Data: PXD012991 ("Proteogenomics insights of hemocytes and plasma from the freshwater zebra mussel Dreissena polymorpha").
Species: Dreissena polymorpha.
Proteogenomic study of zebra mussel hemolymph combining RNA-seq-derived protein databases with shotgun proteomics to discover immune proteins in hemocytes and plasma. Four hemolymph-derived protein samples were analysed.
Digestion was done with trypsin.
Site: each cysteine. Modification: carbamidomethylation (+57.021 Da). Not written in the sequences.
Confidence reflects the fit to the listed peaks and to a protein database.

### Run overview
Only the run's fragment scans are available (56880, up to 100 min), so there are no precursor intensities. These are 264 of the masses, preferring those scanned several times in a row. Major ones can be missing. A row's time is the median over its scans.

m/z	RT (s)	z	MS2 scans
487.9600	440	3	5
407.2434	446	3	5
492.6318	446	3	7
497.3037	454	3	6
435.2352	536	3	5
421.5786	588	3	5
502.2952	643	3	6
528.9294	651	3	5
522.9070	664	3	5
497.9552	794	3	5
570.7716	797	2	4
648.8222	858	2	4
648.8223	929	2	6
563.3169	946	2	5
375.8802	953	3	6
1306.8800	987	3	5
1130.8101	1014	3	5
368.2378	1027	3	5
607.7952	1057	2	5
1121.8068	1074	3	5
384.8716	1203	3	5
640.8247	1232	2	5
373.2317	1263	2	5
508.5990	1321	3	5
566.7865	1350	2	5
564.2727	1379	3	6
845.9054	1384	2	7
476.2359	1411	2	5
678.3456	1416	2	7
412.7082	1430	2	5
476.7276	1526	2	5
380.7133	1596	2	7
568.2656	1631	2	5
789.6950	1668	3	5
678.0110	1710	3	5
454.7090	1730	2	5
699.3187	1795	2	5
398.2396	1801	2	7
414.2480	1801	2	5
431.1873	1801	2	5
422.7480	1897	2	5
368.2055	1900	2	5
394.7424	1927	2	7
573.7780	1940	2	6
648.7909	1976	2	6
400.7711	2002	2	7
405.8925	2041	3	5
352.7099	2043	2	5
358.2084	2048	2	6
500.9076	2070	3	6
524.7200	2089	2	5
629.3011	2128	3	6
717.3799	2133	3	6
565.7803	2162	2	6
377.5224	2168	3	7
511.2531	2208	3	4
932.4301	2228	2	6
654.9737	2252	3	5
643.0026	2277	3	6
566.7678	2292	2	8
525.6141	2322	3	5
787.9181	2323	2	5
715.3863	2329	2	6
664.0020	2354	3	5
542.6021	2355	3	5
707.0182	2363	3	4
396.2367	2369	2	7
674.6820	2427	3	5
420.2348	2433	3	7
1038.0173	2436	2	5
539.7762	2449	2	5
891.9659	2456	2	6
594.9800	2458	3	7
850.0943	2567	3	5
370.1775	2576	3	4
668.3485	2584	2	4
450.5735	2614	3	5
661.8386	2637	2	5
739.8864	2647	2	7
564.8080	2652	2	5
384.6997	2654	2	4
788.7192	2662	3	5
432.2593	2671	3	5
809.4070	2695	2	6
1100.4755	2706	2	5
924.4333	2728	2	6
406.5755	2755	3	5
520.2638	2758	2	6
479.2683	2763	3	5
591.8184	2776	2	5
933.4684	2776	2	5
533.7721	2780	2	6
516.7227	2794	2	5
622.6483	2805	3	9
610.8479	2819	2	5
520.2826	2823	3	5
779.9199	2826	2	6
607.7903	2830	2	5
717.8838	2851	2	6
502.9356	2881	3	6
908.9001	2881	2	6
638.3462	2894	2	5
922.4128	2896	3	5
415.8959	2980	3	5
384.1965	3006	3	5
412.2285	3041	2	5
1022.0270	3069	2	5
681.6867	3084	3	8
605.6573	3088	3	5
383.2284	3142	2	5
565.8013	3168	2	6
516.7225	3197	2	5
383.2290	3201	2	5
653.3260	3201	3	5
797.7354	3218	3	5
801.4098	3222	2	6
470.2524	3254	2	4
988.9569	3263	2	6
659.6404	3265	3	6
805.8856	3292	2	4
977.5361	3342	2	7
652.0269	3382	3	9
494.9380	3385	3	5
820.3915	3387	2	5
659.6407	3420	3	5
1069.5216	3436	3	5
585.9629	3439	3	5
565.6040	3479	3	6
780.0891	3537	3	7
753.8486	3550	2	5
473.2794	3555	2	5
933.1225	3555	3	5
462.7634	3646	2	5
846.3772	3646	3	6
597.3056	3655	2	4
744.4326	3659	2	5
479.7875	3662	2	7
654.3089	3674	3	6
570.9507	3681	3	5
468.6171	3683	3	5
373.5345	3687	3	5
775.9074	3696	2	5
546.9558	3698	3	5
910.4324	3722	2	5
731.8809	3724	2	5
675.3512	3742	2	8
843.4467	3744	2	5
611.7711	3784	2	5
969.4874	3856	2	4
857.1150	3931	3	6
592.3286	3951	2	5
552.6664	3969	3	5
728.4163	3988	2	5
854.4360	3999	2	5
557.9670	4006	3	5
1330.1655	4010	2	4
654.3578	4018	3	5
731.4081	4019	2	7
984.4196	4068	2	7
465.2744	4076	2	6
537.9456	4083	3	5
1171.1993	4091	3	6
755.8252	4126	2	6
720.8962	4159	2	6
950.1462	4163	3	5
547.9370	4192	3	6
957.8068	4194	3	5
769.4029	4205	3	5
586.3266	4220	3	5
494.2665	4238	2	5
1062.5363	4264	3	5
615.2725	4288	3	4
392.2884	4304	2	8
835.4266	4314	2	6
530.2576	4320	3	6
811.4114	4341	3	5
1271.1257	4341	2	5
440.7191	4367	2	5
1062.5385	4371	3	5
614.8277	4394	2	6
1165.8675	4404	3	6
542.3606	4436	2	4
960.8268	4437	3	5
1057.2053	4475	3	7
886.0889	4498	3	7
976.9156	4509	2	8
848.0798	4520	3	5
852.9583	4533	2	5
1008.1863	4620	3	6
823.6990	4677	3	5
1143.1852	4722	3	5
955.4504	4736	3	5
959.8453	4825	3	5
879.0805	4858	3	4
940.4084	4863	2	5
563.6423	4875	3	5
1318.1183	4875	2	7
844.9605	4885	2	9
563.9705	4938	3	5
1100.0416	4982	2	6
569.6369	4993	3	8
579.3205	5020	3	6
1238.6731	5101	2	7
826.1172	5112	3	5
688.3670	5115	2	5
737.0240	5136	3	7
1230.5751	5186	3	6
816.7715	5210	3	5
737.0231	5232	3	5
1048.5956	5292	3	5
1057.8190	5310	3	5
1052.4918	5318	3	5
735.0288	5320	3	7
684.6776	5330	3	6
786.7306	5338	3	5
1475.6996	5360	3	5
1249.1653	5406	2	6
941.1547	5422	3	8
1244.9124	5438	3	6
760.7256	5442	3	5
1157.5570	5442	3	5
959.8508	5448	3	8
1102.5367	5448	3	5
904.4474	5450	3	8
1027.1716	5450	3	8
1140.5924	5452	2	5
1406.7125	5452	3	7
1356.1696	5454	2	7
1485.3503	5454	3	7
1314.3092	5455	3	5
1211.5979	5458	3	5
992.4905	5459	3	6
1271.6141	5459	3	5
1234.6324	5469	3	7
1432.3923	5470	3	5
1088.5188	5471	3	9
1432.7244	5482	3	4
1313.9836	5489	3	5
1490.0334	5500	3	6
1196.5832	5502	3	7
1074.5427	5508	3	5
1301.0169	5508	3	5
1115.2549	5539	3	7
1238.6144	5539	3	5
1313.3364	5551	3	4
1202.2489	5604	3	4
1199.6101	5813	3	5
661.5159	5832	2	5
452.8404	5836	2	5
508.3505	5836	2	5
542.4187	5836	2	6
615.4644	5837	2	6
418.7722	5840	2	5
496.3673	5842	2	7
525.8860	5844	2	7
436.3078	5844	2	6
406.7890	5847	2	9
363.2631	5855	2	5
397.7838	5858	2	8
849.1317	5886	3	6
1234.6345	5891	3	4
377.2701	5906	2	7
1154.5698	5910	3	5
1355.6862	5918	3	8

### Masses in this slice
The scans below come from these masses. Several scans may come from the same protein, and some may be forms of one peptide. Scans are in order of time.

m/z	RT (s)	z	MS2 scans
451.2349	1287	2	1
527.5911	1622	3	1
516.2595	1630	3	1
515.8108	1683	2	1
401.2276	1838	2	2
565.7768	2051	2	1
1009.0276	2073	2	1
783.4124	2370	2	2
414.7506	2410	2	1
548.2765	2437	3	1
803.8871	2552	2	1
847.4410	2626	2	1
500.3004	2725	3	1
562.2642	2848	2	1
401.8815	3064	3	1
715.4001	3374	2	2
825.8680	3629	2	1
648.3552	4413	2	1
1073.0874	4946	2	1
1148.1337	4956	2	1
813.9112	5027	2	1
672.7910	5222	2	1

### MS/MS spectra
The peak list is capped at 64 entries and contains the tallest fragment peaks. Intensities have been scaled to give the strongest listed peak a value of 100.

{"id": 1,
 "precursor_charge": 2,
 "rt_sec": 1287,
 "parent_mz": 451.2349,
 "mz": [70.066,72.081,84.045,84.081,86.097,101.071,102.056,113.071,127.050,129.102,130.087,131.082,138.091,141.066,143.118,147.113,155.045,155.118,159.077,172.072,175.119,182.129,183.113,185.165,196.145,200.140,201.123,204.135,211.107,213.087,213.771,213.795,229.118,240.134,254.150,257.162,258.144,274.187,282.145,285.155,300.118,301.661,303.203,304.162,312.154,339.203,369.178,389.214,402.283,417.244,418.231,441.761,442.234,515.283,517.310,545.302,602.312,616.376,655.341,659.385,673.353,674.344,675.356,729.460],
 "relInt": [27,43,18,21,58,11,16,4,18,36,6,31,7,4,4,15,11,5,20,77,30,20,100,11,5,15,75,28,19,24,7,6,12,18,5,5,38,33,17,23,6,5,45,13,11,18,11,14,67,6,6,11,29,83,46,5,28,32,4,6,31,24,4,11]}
Best candidate: EVASPDVGK
Probability: 0.99
What each peak is:
* 515.28 = y5
* 201.12 = a2
* 303.20 = y3
* 72.08 = imm V
* 258.14 = y5++
* 129.10 = y1-H2O
* 673.35 = y7
* 442.23 = prec-H2O++
* 204.14 = y2
* 602.31 = y6
* 70.07 = imm P
* 84.08 = imm K-NH3
* 211.11 = b2-H2O
* 84.05 = imm E-H2O
* 282.15 = b3-H2O
* 102.06 = a1
* 147.11 = y1
* 229.12 = b2
* 369.18 = b4-H2O
* 312.15 = PDV internal
* 130.09 = y1-NH3
* 300.12 = SPD internal
* 418.23 = y4
* 301.66 = y6++
* 655.34 = y7-H2O

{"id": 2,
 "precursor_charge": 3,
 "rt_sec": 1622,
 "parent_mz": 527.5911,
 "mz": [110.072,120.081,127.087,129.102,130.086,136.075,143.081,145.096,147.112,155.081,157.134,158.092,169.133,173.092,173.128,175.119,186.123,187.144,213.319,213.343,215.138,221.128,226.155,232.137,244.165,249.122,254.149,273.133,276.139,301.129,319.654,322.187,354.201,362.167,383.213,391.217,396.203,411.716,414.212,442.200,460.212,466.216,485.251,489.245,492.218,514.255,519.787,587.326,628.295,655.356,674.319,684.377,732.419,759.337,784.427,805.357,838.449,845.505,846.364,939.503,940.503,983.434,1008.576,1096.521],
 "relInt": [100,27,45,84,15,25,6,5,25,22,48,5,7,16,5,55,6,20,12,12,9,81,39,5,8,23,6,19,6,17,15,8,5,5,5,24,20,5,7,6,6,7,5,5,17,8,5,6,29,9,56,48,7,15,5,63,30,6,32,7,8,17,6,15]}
Best candidate: AIHYLHSMNMAHR
Probability: 0.99
What each peak is:
* 110.07 = imm H
* 175.12 = y1
* 157.13 = a2
* 846.36 = y7
* 628.30 = y5
* 136.08 = imm Y
* 492.22 = y8++
* 983.43 = y8
* 759.34 = y6
* 1096.52 = y9
* 322.19 = b3
* 514.26 = y4
* 414.21 = IHY internal
* 466.22 = y11+++
* 383.21 = y3
* 411.72 = b7++
* 158.09 = y1-NH3
* 485.25 = b4
Likely also present: ITGPPANVQR (2+), giving b2 215.14, y5 587.33, y6 684.38, y8 838.45, y9 939.50

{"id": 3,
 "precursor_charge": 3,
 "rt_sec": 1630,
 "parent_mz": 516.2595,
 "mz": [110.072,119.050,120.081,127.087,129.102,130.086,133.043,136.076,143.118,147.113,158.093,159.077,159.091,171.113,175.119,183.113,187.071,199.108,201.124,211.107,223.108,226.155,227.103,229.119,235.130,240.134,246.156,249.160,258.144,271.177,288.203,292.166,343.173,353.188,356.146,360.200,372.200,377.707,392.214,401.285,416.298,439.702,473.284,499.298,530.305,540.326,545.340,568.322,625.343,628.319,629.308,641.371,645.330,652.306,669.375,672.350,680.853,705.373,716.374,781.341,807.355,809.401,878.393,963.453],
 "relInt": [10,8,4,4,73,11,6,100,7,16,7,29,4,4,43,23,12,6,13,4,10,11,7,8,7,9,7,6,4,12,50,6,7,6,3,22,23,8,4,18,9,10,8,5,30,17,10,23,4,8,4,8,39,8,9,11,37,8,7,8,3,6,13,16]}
Best candidate: DAGIREAECEKLR
Probability: 0.99
What each peak is:
* 288.20 = y2
* 175.12 = y1
* 680.85 = y11++
* 159.08 = a2
* 271.18 = y2-NH3
* 187.07 = b2
* 545.34 = y4
* 416.30 = y3
* 705.37 = y5
* 158.09 = y1-NH3
* 716.37 = y12++
* 133.04 = imm C(cam)
* 353.19 = y5++

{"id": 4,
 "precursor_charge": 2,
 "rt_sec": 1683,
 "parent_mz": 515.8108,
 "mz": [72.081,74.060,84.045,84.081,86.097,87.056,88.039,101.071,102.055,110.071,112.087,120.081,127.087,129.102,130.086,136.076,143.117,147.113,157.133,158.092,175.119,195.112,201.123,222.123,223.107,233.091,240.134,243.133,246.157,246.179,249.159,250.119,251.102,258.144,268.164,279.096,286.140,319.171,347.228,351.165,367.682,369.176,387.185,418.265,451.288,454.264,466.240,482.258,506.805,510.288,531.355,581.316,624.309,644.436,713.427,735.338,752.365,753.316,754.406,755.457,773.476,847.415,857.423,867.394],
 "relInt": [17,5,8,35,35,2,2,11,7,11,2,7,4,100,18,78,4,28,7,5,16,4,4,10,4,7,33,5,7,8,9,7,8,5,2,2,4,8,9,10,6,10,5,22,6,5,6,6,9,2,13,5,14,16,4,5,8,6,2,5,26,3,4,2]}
Best candidate: EKELIATVK
Probability: 0.99
What each peak is:
* 129.10 = y1-H2O
* 84.08 = imm K-NH3
* 86.10 = imm L/I
* 240.13 = b2-H2O
* 147.11 = y1
* 773.48 = y7
* 418.27 = y4
* 130.09 = y1-NH3
* 72.08 = imm V
* 644.44 = y6
* 369.18 = b3-H2O
* 506.81 = prec-H2O++
* 347.23 = y3
* 84.05 = imm E-H2O
* 246.18 = y2
* 102.06 = a1
* 482.26 = b4-H2O
* 451.29 = y8++
* 258.14 = b2
* 387.19 = b3
* 74.06 = imm T
* 201.12 = y4-NH3++

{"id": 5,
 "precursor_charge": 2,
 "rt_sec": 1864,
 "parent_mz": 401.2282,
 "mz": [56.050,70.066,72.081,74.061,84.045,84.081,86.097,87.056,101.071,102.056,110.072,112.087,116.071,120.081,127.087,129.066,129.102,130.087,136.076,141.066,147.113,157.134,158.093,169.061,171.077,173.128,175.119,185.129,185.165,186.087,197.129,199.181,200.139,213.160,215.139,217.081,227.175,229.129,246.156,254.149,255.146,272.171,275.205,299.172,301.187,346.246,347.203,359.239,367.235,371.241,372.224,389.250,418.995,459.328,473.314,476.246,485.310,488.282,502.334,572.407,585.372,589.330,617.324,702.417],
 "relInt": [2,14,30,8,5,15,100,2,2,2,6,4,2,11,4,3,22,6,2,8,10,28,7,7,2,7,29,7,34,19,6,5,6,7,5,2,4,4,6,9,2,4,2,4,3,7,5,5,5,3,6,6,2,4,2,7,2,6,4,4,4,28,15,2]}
Best candidate: TDTLVPR
Probability: 0.45
Other possibilities: IAELEAR - 0.15
The fragments do not clearly separate these candidates.
What each peak is (first sequence):
* 86.10 = imm L/I
* 72.08 = imm V
* 175.12 = y1
* 70.07 = imm P
* 74.06 = a1
* 158.09 = y1-NH3
* 272.17 = y2
* 112.09 = imm R-NH3
* 585.37 = y5
* 371.24 = y3
* 255.15 = y2-NH3
* 217.08 = b2

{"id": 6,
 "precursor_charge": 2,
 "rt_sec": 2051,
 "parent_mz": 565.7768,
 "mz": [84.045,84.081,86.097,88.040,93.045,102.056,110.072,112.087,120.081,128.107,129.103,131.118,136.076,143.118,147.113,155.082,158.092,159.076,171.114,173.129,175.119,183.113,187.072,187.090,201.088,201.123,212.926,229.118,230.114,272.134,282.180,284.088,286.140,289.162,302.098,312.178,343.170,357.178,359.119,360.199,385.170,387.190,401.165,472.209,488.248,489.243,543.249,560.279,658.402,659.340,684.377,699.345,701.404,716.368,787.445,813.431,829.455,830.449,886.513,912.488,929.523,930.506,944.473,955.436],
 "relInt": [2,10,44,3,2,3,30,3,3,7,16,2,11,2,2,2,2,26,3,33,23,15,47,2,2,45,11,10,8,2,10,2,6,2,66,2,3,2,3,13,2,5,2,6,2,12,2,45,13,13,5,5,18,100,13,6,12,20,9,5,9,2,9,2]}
Best candidate: DADIGVAEANR
Probability: 0.99
What each peak is:
* 716.37 = y7
* 302.10 = b3
* 187.07 = b2
* 201.12 = DI-CO internal
* 560.28 = y5
* 86.10 = imm L/I
* 159.08 = a2
* 175.12 = y1
* 659.34 = y6
* 360.20 = y3
* 829.46 = y8
* 489.24 = y4
* 229.12 = DI internal
* 944.47 = y9
* 472.21 = b5
* 286.14 = DIG internal
* 699.35 = y7-NH3
* 88.04 = a1
* 171.11 = IG internal
* 112.09 = imm R-NH3
* 343.17 = y3-NH3
* 102.06 = imm E
* 357.18 = ADIG internal
* 272.13 = y2-NH3
* 201.09 = AE internal
* 84.05 = imm E-H2O
* 158.09 = y1-NH3
* 289.16 = y2
* 284.09 = b3-H2O
* 143.12 = IG-CO internal
* 543.25 = y5-NH3

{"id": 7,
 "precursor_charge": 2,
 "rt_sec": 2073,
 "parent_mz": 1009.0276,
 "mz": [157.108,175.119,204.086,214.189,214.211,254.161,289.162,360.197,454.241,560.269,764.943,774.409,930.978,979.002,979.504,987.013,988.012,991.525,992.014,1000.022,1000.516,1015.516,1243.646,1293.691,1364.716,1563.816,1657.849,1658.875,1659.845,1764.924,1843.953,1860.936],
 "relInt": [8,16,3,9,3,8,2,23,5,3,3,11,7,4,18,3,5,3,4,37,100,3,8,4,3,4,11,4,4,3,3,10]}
Best candidate: RPAEAQAYKVETIAEGQR
Probability: 0.99
What each peak is:
* 1000.52 = prec-NH3++
* 1000.02 = prec-H2O++
* 360.20 = y3
* 175.12 = y1
* 774.41 = y7
* 1657.85 = b15
* 1860.94 = y17
* 254.16 = b2
* 1243.65 = b11
* 157.11 = y1-H2O
* 930.98 = y17++
* 454.24 = b4
* 1293.69 = y11
* 1563.82 = y14
* 1843.95 = y17-NH3
* 1015.52 = b9
* 1364.72 = y12
* 560.27 = y5

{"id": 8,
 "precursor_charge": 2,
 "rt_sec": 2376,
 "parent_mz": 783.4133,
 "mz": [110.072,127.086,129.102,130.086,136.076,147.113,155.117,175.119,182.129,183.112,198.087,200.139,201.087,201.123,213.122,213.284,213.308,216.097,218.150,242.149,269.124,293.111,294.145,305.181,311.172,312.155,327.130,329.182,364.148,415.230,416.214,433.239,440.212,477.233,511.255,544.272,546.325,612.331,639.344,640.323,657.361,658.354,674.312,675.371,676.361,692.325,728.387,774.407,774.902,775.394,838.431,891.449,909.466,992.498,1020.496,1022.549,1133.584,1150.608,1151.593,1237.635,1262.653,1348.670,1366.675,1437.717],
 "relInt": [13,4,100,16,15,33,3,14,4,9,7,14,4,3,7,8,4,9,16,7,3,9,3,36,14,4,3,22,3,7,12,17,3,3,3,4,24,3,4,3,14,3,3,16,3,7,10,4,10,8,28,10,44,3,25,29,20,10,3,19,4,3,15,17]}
Best candidate: KAESQLAYELQSAK
Probability: 0.99
What each peak is:
* 129.10 = y1-H2O
* 909.47 = y8
* 305.18 = y3
* 147.11 = y1
* 1022.55 = y9
* 838.43 = y7
* 1020.50 = b9
* 546.33 = y5
* 329.18 = b3
* 1133.58 = b10
* 1237.64 = y11
* 433.24 = y4
* 1437.72 = y13
* 130.09 = y1-NH3
* 218.15 = y2
* 675.37 = y6
* 1366.68 = y12
* 136.08 = imm Y
* 657.36 = b6
* 311.17 = b3-H2O
* 200.14 = b2
* 416.21 = b4
* 728.39 = b7
* 774.90 = prec-NH3++
* 891.45 = b8
* 1150.61 = y10
* 293.11 = YE internal
* 183.11 = b2-NH3
* 216.10 = SQ internal
* 415.23 = y4-H2O
* 242.15 = QL internal
* 198.09 = SQ-H2O internal
* 182.13 = b2-H2O
* 544.27 = b5
* 639.34 = b6-H2O
* 312.16 = b3-NH3
* 201.09 = AE internal
* 774.41 = prec-H2O++
* 477.23 = LAYE internal
* 201.12 = y2-NH3
* 1348.67 = b12
* 364.15 = AYE internal
* 992.50 = a9
* 640.32 = b6-NH3

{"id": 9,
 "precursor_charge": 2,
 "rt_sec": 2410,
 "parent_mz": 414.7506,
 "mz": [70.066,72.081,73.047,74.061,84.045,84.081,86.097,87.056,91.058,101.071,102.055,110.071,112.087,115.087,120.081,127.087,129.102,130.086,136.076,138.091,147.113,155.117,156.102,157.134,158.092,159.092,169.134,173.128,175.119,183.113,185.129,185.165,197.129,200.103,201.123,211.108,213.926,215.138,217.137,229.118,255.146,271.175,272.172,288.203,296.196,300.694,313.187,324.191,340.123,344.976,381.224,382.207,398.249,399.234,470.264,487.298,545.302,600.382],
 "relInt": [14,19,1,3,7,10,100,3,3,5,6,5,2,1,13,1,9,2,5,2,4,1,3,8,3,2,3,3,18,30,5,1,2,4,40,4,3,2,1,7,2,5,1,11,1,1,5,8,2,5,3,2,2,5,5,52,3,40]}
Best candidate: LDLQALR
Probability: 0.50
What each peak is:
* 86.10 = imm L/I
* 487.30 = y4
* 201.12 = a2
* 600.38 = y5
* 175.12 = y1
* 288.20 = y2
* 157.13 = AL-CO internal
* 324.19 = b3-H2O
* 229.12 = b2
* 84.05 = imm Q-NH3
* 101.07 = imm Q
* 271.18 = y2-NH3
* 185.13 = AL internal
* 313.19 = LQA internal
* 470.26 = b4
* 211.11 = b2-H2O
* 200.10 = QA internal
* 158.09 = y1-NH3
* 112.09 = imm R-NH3
* 300.69 = y5++

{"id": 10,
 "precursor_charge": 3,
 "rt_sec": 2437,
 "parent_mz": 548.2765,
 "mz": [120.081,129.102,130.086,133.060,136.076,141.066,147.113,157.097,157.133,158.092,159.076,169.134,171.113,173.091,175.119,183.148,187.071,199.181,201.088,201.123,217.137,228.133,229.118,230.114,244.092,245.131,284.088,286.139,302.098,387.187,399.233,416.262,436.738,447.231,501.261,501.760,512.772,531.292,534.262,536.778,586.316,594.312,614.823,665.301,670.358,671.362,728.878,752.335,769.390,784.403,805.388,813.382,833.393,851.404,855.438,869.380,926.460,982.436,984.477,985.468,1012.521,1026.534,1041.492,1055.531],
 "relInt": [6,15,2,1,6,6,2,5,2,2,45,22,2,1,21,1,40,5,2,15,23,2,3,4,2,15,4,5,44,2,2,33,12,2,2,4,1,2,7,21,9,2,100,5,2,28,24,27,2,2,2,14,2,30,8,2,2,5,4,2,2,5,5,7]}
Compared with scan 6, this peptide measures about 512.27 Da heavier. The peaks in common include that scan's b2, b3 and y1.
Best candidate: DADIGVAEANRDAGIR
Probability: 0.99
What each peak is:
* 614.82 = y12++
* 159.08 = a2
* 302.10 = b3
* 187.07 = b2
* 416.26 = y4
* 671.36 = y13++
* 728.88 = y14++
* 536.78 = y10++
* 175.12 = y1
* 201.12 = DI-CO internal
* 129.10 = GV-CO internal
* 436.74 = y8++
* 586.32 = y11++
* 855.44 = y8-NH3
* 1055.53 = y10-NH3
* 157.10 = GV internal
* 286.14 = DIG internal
* 984.48 = y9-NH3
* 284.09 = b3-H2O
* 229.12 = DI internal
* 531.29 = y5
* 784.40 = y7-NH3
* 171.11 = IG internal
* 158.09 = y1-NH3
* 228.13 = GVA internal
* 201.09 = AE internal
* 501.26 = y9++
* 244.09 = DAG internal
* 399.23 = y4-NH3
* 670.36 = y6-NH3
* 173.09 = AE-CO internal
Likely also present: LMVSMSTGNR (2+), giving b2 245.13, y4 447.23, y5 534.26, y6 665.30, y7 752.34, y8 851.40

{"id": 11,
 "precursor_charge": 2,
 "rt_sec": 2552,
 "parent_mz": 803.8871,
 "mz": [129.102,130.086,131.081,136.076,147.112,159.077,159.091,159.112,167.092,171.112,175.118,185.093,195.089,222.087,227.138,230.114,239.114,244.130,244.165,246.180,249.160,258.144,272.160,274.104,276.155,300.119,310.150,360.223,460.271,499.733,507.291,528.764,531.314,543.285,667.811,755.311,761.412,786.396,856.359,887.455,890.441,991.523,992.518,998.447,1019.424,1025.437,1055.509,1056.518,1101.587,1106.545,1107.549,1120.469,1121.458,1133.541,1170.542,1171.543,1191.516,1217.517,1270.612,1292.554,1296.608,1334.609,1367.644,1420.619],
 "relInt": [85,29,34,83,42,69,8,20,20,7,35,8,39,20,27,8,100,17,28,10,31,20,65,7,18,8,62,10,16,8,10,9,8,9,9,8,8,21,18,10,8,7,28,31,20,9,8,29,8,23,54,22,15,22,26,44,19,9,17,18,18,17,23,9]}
Best candidate: THAYGWETEAAIEK as its M+1 isotope
Probability: 0.99
What each peak is:
* 239.11 = b2
* 129.10 = y1-H2O
* 136.08 = imm Y
* 310.15 = b3
* 147.11 = y1
* 130.09 = y1-NH3
* 1367.64 = y12
* 1133.54 = y10
* 258.14 = y2-H2O
* 276.16 = y2
* 1296.61 = y11
* 460.27 = y4
* 1217.52 = b11
* 531.31 = y5
* 761.41 = y7
* 890.44 = y8
* 159.09 = imm W

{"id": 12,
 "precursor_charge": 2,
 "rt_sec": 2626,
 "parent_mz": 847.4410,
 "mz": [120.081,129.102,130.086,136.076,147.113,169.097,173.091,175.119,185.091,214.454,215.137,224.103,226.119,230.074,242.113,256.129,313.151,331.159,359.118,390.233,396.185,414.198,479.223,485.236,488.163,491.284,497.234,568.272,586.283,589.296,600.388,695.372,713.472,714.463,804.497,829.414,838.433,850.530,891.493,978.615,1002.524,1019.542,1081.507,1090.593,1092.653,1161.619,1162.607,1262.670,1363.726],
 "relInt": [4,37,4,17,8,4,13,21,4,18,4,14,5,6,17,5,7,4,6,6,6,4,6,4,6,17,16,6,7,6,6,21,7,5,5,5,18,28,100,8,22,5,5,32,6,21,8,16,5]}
Best candidate: ASTATTAAQPVGFTSGVK
Probability: 0.99
What each peak is:
* 891.49 = y9
* 129.10 = y1-H2O
* 1090.59 = y11
* 1002.52 = y10-NH3
* 695.37 = y7
* 1161.62 = y12
* 838.43 = prec-H2O++
* 491.28 = y5
* 242.11 = b3-H2O
* 1262.67 = y13
* 173.09 = TA internal
* 147.11 = y1
* 313.15 = b4-H2O
* 586.28 = b7-H2O
* 589.30 = PVGFTS internal
* 390.23 = y4
* 1019.54 = y10
* 226.12 = QP internal
* 1363.73 = y14
* 130.09 = y1-NH3
* 331.16 = b4
* 120.08 = imm F
* 414.20 = b5-H2O

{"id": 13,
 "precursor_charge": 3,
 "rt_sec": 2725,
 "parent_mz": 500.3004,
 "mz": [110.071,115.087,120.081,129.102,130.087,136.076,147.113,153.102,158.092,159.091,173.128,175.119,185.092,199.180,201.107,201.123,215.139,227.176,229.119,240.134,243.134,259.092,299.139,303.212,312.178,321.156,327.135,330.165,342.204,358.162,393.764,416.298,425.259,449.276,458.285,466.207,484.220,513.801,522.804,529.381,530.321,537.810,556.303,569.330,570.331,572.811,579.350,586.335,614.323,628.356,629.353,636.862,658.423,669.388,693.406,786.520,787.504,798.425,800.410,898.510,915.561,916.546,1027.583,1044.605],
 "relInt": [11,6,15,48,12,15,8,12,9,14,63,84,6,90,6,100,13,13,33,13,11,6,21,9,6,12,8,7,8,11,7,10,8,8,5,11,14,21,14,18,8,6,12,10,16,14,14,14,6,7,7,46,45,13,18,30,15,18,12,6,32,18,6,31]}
Best candidate: LIDIEEKEILRK
Probability: 0.99
What each peak is:
* 199.18 = a2
* 129.10 = y1-H2O
* 636.86 = y10++
* 658.42 = y5
* 915.56 = y7
* 1044.61 = y8
* 786.52 = y6
* 513.80 = y8-H2O++
* 529.38 = y4
* 693.41 = y11++
* 579.35 = y9++
* 522.80 = y8++
* 227.18 = b2
* 130.09 = y1-NH3
* 358.16 = DIE internal
* 416.30 = y3
* 303.21 = y2
* 147.11 = y1
* 449.28 = y7-H2O++
* 342.20 = b3
* 628.36 = y10-NH3++
* 393.76 = y6++
* 1027.58 = y8-NH3
* 458.29 = y7++

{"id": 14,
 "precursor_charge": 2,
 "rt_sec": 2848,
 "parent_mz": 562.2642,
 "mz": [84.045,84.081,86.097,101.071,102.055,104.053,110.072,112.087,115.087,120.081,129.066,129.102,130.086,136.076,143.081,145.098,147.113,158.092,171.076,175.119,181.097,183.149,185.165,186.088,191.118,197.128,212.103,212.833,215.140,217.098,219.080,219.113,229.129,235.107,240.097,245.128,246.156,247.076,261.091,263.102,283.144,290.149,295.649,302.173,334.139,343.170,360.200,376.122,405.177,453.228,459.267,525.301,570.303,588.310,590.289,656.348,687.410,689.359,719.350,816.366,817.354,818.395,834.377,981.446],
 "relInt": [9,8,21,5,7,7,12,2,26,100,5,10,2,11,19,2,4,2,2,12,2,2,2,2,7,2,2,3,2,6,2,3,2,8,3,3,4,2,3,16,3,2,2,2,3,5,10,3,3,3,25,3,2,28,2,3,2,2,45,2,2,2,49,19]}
Best candidate: AAFDMEVNAR
Probability: 0.99
What each peak is:
* 120.08 = imm F
* 834.38 = y7
* 719.35 = y6
* 588.31 = y5
* 115.09 = a2
* 459.27 = y4
* 981.45 = y8
* 143.08 = b2
* 263.10 = FD internal
* 175.12 = y1
* 360.20 = y3
* 84.05 = imm E-H2O
* 235.11 = FD-CO internal
* 191.12 = AF-CO internal
* 104.05 = imm M
* 102.06 = imm E
* 343.17 = y3-NH3
* 246.16 = y2
* 334.14 = AFD internal
* 261.09 = ME internal
* 405.18 = b4
* 219.11 = AF internal
* 158.09 = y1-NH3
* 570.30 = y5-H2O
* 219.08 = DM-CO internal
* 290.15 = b3
* 817.35 = y7-NH3
* 247.08 = DM internal
* 112.09 = imm R-NH3
* 229.13 = y2-NH3
* 816.37 = y7-H2O
* 186.09 = NA internal

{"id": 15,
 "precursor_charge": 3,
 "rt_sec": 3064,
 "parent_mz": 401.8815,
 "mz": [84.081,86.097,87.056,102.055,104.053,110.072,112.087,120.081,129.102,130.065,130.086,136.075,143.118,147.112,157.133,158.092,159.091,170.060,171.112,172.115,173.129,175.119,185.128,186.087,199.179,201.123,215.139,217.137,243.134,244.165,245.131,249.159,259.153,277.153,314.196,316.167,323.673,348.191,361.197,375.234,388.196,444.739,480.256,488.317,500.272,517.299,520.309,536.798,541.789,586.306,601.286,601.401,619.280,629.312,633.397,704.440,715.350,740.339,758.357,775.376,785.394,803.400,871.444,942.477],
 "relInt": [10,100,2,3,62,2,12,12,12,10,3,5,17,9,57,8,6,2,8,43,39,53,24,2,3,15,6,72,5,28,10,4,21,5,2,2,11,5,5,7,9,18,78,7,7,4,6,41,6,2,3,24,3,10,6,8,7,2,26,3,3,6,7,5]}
Best candidate: MLAIEEWRR
Probability: 0.99
What each peak is:
* 86.10 = imm L/I
* 480.26 = y7++
* 217.14 = a2
* 104.05 = imm M
* 157.13 = LA-CO internal
* 175.12 = y1
* 536.80 = y8++
* 758.36 = y5-NH3
* 185.13 = LA internal
* 259.15 = y3++
* 444.74 = y6++
* 112.09 = imm R-NH3
* 323.67 = y4++
* 629.31 = y4-NH3
* 245.13 = b2
* 388.20 = y5++
* 158.09 = y1-NH3
* 500.27 = y3-NH3
* 871.44 = y6-NH3
* 215.14 = IE-CO internal
* 159.09 = imm W
* 942.48 = y7-NH3
* 243.13 = IE internal
* 517.30 = y3
* 102.06 = imm E
* 775.38 = y5
* 314.20 = y2-NH3
* 316.17 = b3

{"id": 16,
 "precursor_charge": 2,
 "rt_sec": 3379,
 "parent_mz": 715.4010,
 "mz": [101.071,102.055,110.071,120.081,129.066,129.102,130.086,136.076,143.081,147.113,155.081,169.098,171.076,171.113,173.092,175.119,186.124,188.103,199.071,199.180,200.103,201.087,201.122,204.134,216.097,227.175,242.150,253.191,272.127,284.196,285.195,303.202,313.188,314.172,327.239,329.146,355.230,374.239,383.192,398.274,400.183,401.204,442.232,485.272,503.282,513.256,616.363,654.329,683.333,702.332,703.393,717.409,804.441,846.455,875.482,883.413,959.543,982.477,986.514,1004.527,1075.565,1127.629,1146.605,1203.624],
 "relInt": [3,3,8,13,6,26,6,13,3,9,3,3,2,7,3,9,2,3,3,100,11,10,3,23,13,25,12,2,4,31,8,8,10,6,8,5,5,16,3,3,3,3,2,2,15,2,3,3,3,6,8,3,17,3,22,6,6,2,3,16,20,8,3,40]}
Best candidate: LIGAAEATSIEAVGK
Probability: 0.99
What each peak is:
* 199.18 = a2
* 1203.62 = y13
* 284.20 = b3
* 129.10 = y1-H2O
* 227.18 = b2
* 204.13 = y2
* 875.48 = y9
* 1075.57 = y11
* 804.44 = y8
* 374.24 = y4
* 1004.53 = y10
* 503.28 = y5
* 242.15 = IGA internal
* 200.10 = GAA internal
* 201.09 = AE internal
* 313.19 = IGAA internal
* 147.11 = y1
* 327.24 = a4
* 703.39 = y7
* 303.20 = y3
* 171.11 = IG internal
* 314.17 = IEA internal
* 129.07 = GA internal
* 130.09 = y1-NH3
* 329.15 = GAAE internal
* 355.23 = b4
* 155.08 = AT-H2O internal
* 986.51 = y10-H2O
* 201.12 = SI internal
* 101.07 = GA-CO internal
* 401.20 = SIEA internal
* 1146.61 = y12
* 173.09 = AT internal
* 102.06 = imm E
* 616.36 = y6
* 143.08 = AA internal
* 485.27 = y5-H2O
* 186.12 = y2-H2O

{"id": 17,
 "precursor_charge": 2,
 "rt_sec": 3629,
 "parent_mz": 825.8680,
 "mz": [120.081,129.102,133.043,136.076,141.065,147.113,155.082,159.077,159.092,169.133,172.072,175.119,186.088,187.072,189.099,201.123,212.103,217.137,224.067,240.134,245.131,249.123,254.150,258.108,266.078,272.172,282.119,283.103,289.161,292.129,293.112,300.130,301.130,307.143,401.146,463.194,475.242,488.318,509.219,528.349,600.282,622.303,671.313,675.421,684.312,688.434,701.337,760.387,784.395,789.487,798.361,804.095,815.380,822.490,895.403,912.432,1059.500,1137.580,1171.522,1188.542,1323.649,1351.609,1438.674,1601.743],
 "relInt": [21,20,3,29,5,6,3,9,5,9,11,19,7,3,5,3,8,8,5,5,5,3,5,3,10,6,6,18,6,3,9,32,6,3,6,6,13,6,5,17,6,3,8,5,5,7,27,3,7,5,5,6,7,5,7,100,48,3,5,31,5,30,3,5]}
Best candidate: NGQYEFPNPEWNR
Probability: 0.99
What each peak is:
* 912.43 = y7
* 1059.50 = y8
* 300.13 = b3
* 1188.54 = y9
* 1351.61 = y10
* 136.08 = imm Y
* 701.34 = y5
* 120.08 = imm F
* 175.12 = y1
* 283.10 = b3-NH3
* 475.24 = y3
* 172.07 = b2
* 293.11 = YE internal
* 212.10 = PN internal
* 186.09 = GQ internal
* 895.40 = y7-NH3
* 815.38 = y6
* 289.16 = y2
* 463.19 = b4
* 301.13 = WN internal
* 282.12 = b3-H2O
* 798.36 = y6-NH3
* 1171.52 = y9-NH3
* 684.31 = y5-NH3
* 159.09 = imm W
* 292.13 = QY internal
Likely also present: GTGSGGSDASVYDADDAEFFPGVKK (3+), giving y1 147.11, b2 159.08, y5 528.35, y6 675.42, y7 822.49, y14 1601.74

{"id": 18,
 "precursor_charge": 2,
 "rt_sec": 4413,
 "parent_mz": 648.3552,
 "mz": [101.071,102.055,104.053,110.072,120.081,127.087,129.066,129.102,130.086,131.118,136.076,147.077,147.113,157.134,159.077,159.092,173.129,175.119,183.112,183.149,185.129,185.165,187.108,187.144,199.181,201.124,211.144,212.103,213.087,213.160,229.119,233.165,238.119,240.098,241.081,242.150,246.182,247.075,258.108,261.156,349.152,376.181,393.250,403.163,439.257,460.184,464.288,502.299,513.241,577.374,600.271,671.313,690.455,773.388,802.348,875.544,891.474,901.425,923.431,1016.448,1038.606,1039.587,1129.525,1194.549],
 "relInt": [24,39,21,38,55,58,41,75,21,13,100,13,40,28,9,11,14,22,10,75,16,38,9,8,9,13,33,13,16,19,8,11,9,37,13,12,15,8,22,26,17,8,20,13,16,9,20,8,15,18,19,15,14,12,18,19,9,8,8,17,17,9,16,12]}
Best candidate: EQYGQILAFVK
Probability: 0.99
What each peak is:
* 136.08 = imm Y
* 129.10 = y1-H2O
* 120.08 = imm F
* 147.11 = y1
* 102.06 = a1
* 240.10 = b2-H2O
* 101.07 = imm Q
* 258.11 = b2
* 130.09 = y1-NH3
* 464.29 = y4
* 393.25 = y3
* 875.54 = y8
* 577.37 = y5
* 349.15 = QYG internal
* 1038.61 = y9
* 246.18 = y2
* 690.46 = y6
* 241.08 = b2-NH3
* 403.16 = b3-H2O
* 460.18 = b4-H2O

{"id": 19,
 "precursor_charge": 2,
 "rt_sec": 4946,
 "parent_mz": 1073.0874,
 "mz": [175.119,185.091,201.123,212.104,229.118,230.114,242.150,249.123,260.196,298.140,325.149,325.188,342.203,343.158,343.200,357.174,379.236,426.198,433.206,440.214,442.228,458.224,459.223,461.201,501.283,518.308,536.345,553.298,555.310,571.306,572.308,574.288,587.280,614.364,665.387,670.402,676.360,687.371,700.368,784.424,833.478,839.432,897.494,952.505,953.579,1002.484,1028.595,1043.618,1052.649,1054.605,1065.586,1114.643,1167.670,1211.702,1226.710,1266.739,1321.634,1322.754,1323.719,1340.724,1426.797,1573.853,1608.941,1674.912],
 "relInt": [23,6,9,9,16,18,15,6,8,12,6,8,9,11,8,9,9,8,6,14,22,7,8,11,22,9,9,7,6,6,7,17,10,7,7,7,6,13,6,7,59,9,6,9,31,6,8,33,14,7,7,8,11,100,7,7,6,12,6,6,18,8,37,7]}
Best candidate: IDLQTFSQPAPIPAEYILK as its M+1 isotope
Probability: 0.99
What each peak is:
* 1211.70 = y11
* 833.48 = y7
* 1043.62 = y9
* 1426.80 = y13
* 574.29 = PAEYI internal
* 229.12 = b2
* 687.37 = PAEYIL internal
* 298.14 = PAE internal
* 461.20 = PAEY internal
* 536.35 = y4
* 201.12 = a2
* 379.24 = PAPI internal
* 357.17 = DLQ internal
* 342.20 = b3
* 325.19 = LQT-H2O internal
* 343.20 = LQT internal
* 1573.85 = y14
* 1114.64 = y10
* 260.20 = y2
* 1674.91 = y15
* 553.30 = b5-H2O
* 458.22 = DLQT internal
* 572.31 = b5 isotope
* 665.39 = y5
* 571.31 = b5
* 700.37 = b6-H2O

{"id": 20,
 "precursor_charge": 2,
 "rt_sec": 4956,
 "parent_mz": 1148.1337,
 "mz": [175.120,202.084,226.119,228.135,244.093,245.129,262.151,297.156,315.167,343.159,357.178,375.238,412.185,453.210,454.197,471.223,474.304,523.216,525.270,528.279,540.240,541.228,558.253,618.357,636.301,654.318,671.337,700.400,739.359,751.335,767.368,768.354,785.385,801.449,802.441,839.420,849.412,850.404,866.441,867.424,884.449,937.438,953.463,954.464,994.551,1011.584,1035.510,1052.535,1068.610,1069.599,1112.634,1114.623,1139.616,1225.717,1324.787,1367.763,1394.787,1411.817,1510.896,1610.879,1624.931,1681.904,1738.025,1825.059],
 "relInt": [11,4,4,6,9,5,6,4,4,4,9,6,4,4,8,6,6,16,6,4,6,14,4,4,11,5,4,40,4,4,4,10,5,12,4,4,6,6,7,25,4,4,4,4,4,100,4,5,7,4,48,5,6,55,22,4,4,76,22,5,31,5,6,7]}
Best candidate: QDLNSLNVSVLTPLTPEVISR
Probability: 0.99
What each peak is:
* 1011.58 = y9
* 1411.82 = y13
* 1225.72 = y11
* 1112.63 = y10
* 700.40 = y6
* 1624.93 = y15
* 867.42 = b8-NH3
* 1510.90 = y14
* 1324.79 = y12
* 541.23 = b5-NH3
* 801.45 = y7
* 175.12 = y1
* 768.35 = b7-NH3
* 244.09 = b2
* 357.18 = b3
* 454.20 = b4-NH3
* 1825.06 = y17
* 866.44 = b8-H2O
* 1738.03 = y16
* 1139.62 = prec-NH3++
* 228.14 = LN internal
* 375.24 = y3
* 474.30 = y4
* 540.24 = b5-H2O
* 471.22 = b4
* 262.15 = y2
* 1052.54 = b10-H2O
* 785.39 = b7
* 884.45 = b8
* 767.37 = b7-H2O
* 315.17 = LNS internal
* 558.25 = b5
* 954.46 = b9-NH3
* 671.34 = b6
* 453.21 = b4-H2O
* 297.16 = LNS-H2O internal
* 1394.79 = y13-NH3
* 953.46 = b9-H2O
* 343.16 = DLN internal
* 994.55 = y9-NH3
* 202.08 = NS internal

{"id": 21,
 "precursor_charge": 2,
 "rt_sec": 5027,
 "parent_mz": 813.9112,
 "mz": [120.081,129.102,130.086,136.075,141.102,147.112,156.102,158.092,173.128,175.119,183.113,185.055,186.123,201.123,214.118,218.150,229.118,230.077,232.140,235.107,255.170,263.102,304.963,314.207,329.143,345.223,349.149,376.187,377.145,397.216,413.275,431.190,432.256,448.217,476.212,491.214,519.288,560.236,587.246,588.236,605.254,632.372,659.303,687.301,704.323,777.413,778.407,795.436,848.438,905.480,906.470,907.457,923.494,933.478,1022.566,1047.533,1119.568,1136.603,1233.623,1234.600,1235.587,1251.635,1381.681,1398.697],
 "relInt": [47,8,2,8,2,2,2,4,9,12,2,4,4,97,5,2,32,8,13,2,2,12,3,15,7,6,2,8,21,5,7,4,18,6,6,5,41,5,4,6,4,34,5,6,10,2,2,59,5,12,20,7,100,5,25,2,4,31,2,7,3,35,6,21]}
Best candidate: DIFDNVQYLSSLGR
Probability: 0.99
What each peak is:
* 923.49 = y8
* 201.12 = a2
* 795.44 = y7
* 120.08 = imm F
* 519.29 = y5
* 1251.64 = y11
* 632.37 = y6
* 229.12 = b2
* 1136.60 = y10
* 1022.57 = y9
* 377.15 = FDN internal
* 1398.70 = y12
* 906.47 = y8-NH3
* 432.26 = y4
* 232.14 = y2
* 175.12 = y1
* 905.48 = y8-H2O
* 263.10 = FD internal
* 704.32 = b6
* 376.19 = b3
* 136.08 = imm Y
* 230.08 = DN internal
* 329.14 = DNV internal
* 1234.60 = y11-NH3
* 345.22 = y3
* 476.21 = FDNV internal
* 687.30 = b6-NH3
* 1381.68 = y12-NH3
* 214.12 = NV internal
* 491.21 = b4
* 158.09 = y1-NH3
* 605.25 = b5
* 1119.57 = y10-NH3
* 186.12 = NV-CO internal
* 587.25 = b5-H2O
* 235.11 = FD-CO internal
* 778.41 = y7-NH3
* 1233.62 = y11-H2O

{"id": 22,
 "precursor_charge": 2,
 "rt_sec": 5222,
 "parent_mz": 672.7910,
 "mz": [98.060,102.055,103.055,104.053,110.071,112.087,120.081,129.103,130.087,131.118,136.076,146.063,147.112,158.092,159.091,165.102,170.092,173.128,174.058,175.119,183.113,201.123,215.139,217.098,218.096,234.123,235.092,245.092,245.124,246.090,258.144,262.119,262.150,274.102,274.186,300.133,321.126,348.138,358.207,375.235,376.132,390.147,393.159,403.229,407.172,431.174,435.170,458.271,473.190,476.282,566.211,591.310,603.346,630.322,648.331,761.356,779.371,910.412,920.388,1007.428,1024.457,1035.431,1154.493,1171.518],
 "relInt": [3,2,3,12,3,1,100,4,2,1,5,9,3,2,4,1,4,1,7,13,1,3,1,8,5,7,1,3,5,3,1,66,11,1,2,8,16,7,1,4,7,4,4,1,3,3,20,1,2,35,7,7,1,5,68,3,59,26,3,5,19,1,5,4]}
Best candidate: [+42.0106]-MFNMMGDTLSR
Probability: 0.99
What each peak is:
* 120.08 = imm F
* 648.33 = y6
* 262.12 = FN internal
* 779.37 = y7
* 476.28 = y4
* 910.41 = y8
* 435.17 = b3
* 1024.46 = y9
* 321.13 = b2
* 175.12 = y1
* 104.05 = imm M
* 262.15 = y2
* 146.06 = a1
* 234.12 = FN-CO internal
* 566.21 = b4
* 174.06 = b1
* 591.31 = y5
* 1007.43 = y9-NH3
* 1154.49 = y10-NH3
* 245.12 = y2-NH3
* 630.32 = y6-H2O
* 218.10 = NM-CO internal
* 1171.52 = y10
* 375.24 = y3
* 393.16 = FNM internal
* 246.09 = NM internal
* 761.36 = y7-H2O
* 201.12 = LS internal
* 407.17 = a3
* 158.09 = y1-NH3
* 274.10 = GDT internal
* 173.13 = LS-CO internal
* 183.11 = LS-H2O internal
* 458.27 = y4-H2O
* 112.09 = imm R-NH3
* 358.21 = y3-NH3
* 215.14 = TL internal

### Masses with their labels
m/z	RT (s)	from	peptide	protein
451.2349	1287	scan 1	EVASPDVGK	Band 7 domain-containing protein (A0A9D4RZP2)
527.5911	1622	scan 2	AIHYLHSMNMAHR	non-specific serine/threonine protein kinase (A0A9D4MQ90)
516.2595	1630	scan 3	DAGIREAECEKLR	Band 7 domain-containing protein (A0A9D4RZP2)
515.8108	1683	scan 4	EKELIATVK	Band 7 domain-containing protein (A0A9D4RZP2)
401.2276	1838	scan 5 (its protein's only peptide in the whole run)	TDTLVPR (only a guess)	Inositol 1,4,5-trisphosphate receptor (A0A9D4NEF5), if the peptide is right (rests on one peptide)
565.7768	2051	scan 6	DADIGVAEANR	Band 7 domain-containing protein (A0A9D4RZP2)
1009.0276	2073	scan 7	RPAEAQAYKVETIAEGQR	Band 7 domain-containing protein (A0A9D4RZP2)
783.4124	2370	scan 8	KAESQLAYELQSAK	Band 7 domain-containing protein (A0A9D4RZP2)
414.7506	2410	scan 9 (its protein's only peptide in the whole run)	LDLQALR (only a guess)	Uncharacterized protein (A0A9D4MTA9), if the peptide is right (rests on one peptide)
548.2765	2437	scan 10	DADIGVAEANRDAGIR	Band 7 domain-containing protein (A0A9D4RZP2)
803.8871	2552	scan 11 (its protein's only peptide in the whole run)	THAYGWETEAAIEK as its M+1 isotope	cysteine desulfurase (A0A9D3Z366) (rests on one peptide)
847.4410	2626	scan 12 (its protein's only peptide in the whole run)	ASTATTAAQPVGFTSGVK	Non-canonical purine NTP phosphatase/PRRC1 domain-containing protein (A0A9D4QST9) (rests on one peptide)
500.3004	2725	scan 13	LIDIEEKEILRK	Band 7 domain-containing protein (A0A9D4RZP2)
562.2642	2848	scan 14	AAFDMEVNAR	Band 7 domain-containing protein (A0A9D4RZP2)
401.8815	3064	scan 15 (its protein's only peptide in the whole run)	MLAIEEWRR	Complex I-B14.7 (A0A9D4CUL2) (rests on one peptide)
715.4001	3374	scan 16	LIGAAEATSIEAVGK	Band 7 domain-containing protein (A0A9D4RZP2)
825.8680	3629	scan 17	NGQYEFPNPEWNR	non-specific serine/threonine protein kinase (A0A9D4MQ90)
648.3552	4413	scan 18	EQYGQILAFVK	Tr-type G domain-containing protein (A0A9D4D0E9)
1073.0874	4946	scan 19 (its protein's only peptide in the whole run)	IDLQTFSQPAPIPAEYILK as its M+1 isotope	Non-canonical purine NTP phosphatase/PRRC1 domain-containing protein (A0A9D4QST9) (rests on one peptide)
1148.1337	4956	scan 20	QDLNSLNVSVLTPLTPEVISR	Tr-type G domain-containing protein (A0A9D4D0E9)
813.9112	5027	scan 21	DIFDNVQYLSSLGR	Band 7 domain-containing protein (A0A9D4RZP2)
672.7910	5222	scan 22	[+42.0106]-MFNMMGDTLSR	non-specific serine/threonine protein kinase (A0A9D4MQ90)

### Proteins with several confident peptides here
- Scans 1, 3, 4, 6, 7, 8, 10, 13, 14, 16 and 21: 11 peptides of Band 7 domain-containing protein (DPMN_008457, A0A9D4RZP2). These scans cover residues 136-144, 156-169, 178-201, 224-247, 267-305 and 321-335 of its 425 residues.
- Scans 2, 17 and 22: 3 peptides of non-specific serine/threonine protein kinase (DPMN_005434, A0A9D4MQ90). These scans cover residues 1-11, 134-146 and 242-254 of its 367 residues.
- Scans 12 and 19: 2 peptides of Non-canonical purine NTP phosphatase/PRRC1 domain-containing protein (DPMN_114781, A0A9D4QST9). These scans cover residues 226-243 and 294-312 of its 382 residues.
- Scans 18 and 20: 2 peptides of Tr-type G domain-containing protein (DPMN_042200, A0A9D4D0E9). These scans cover residues 19-39 and 203-213 of its 258 residues.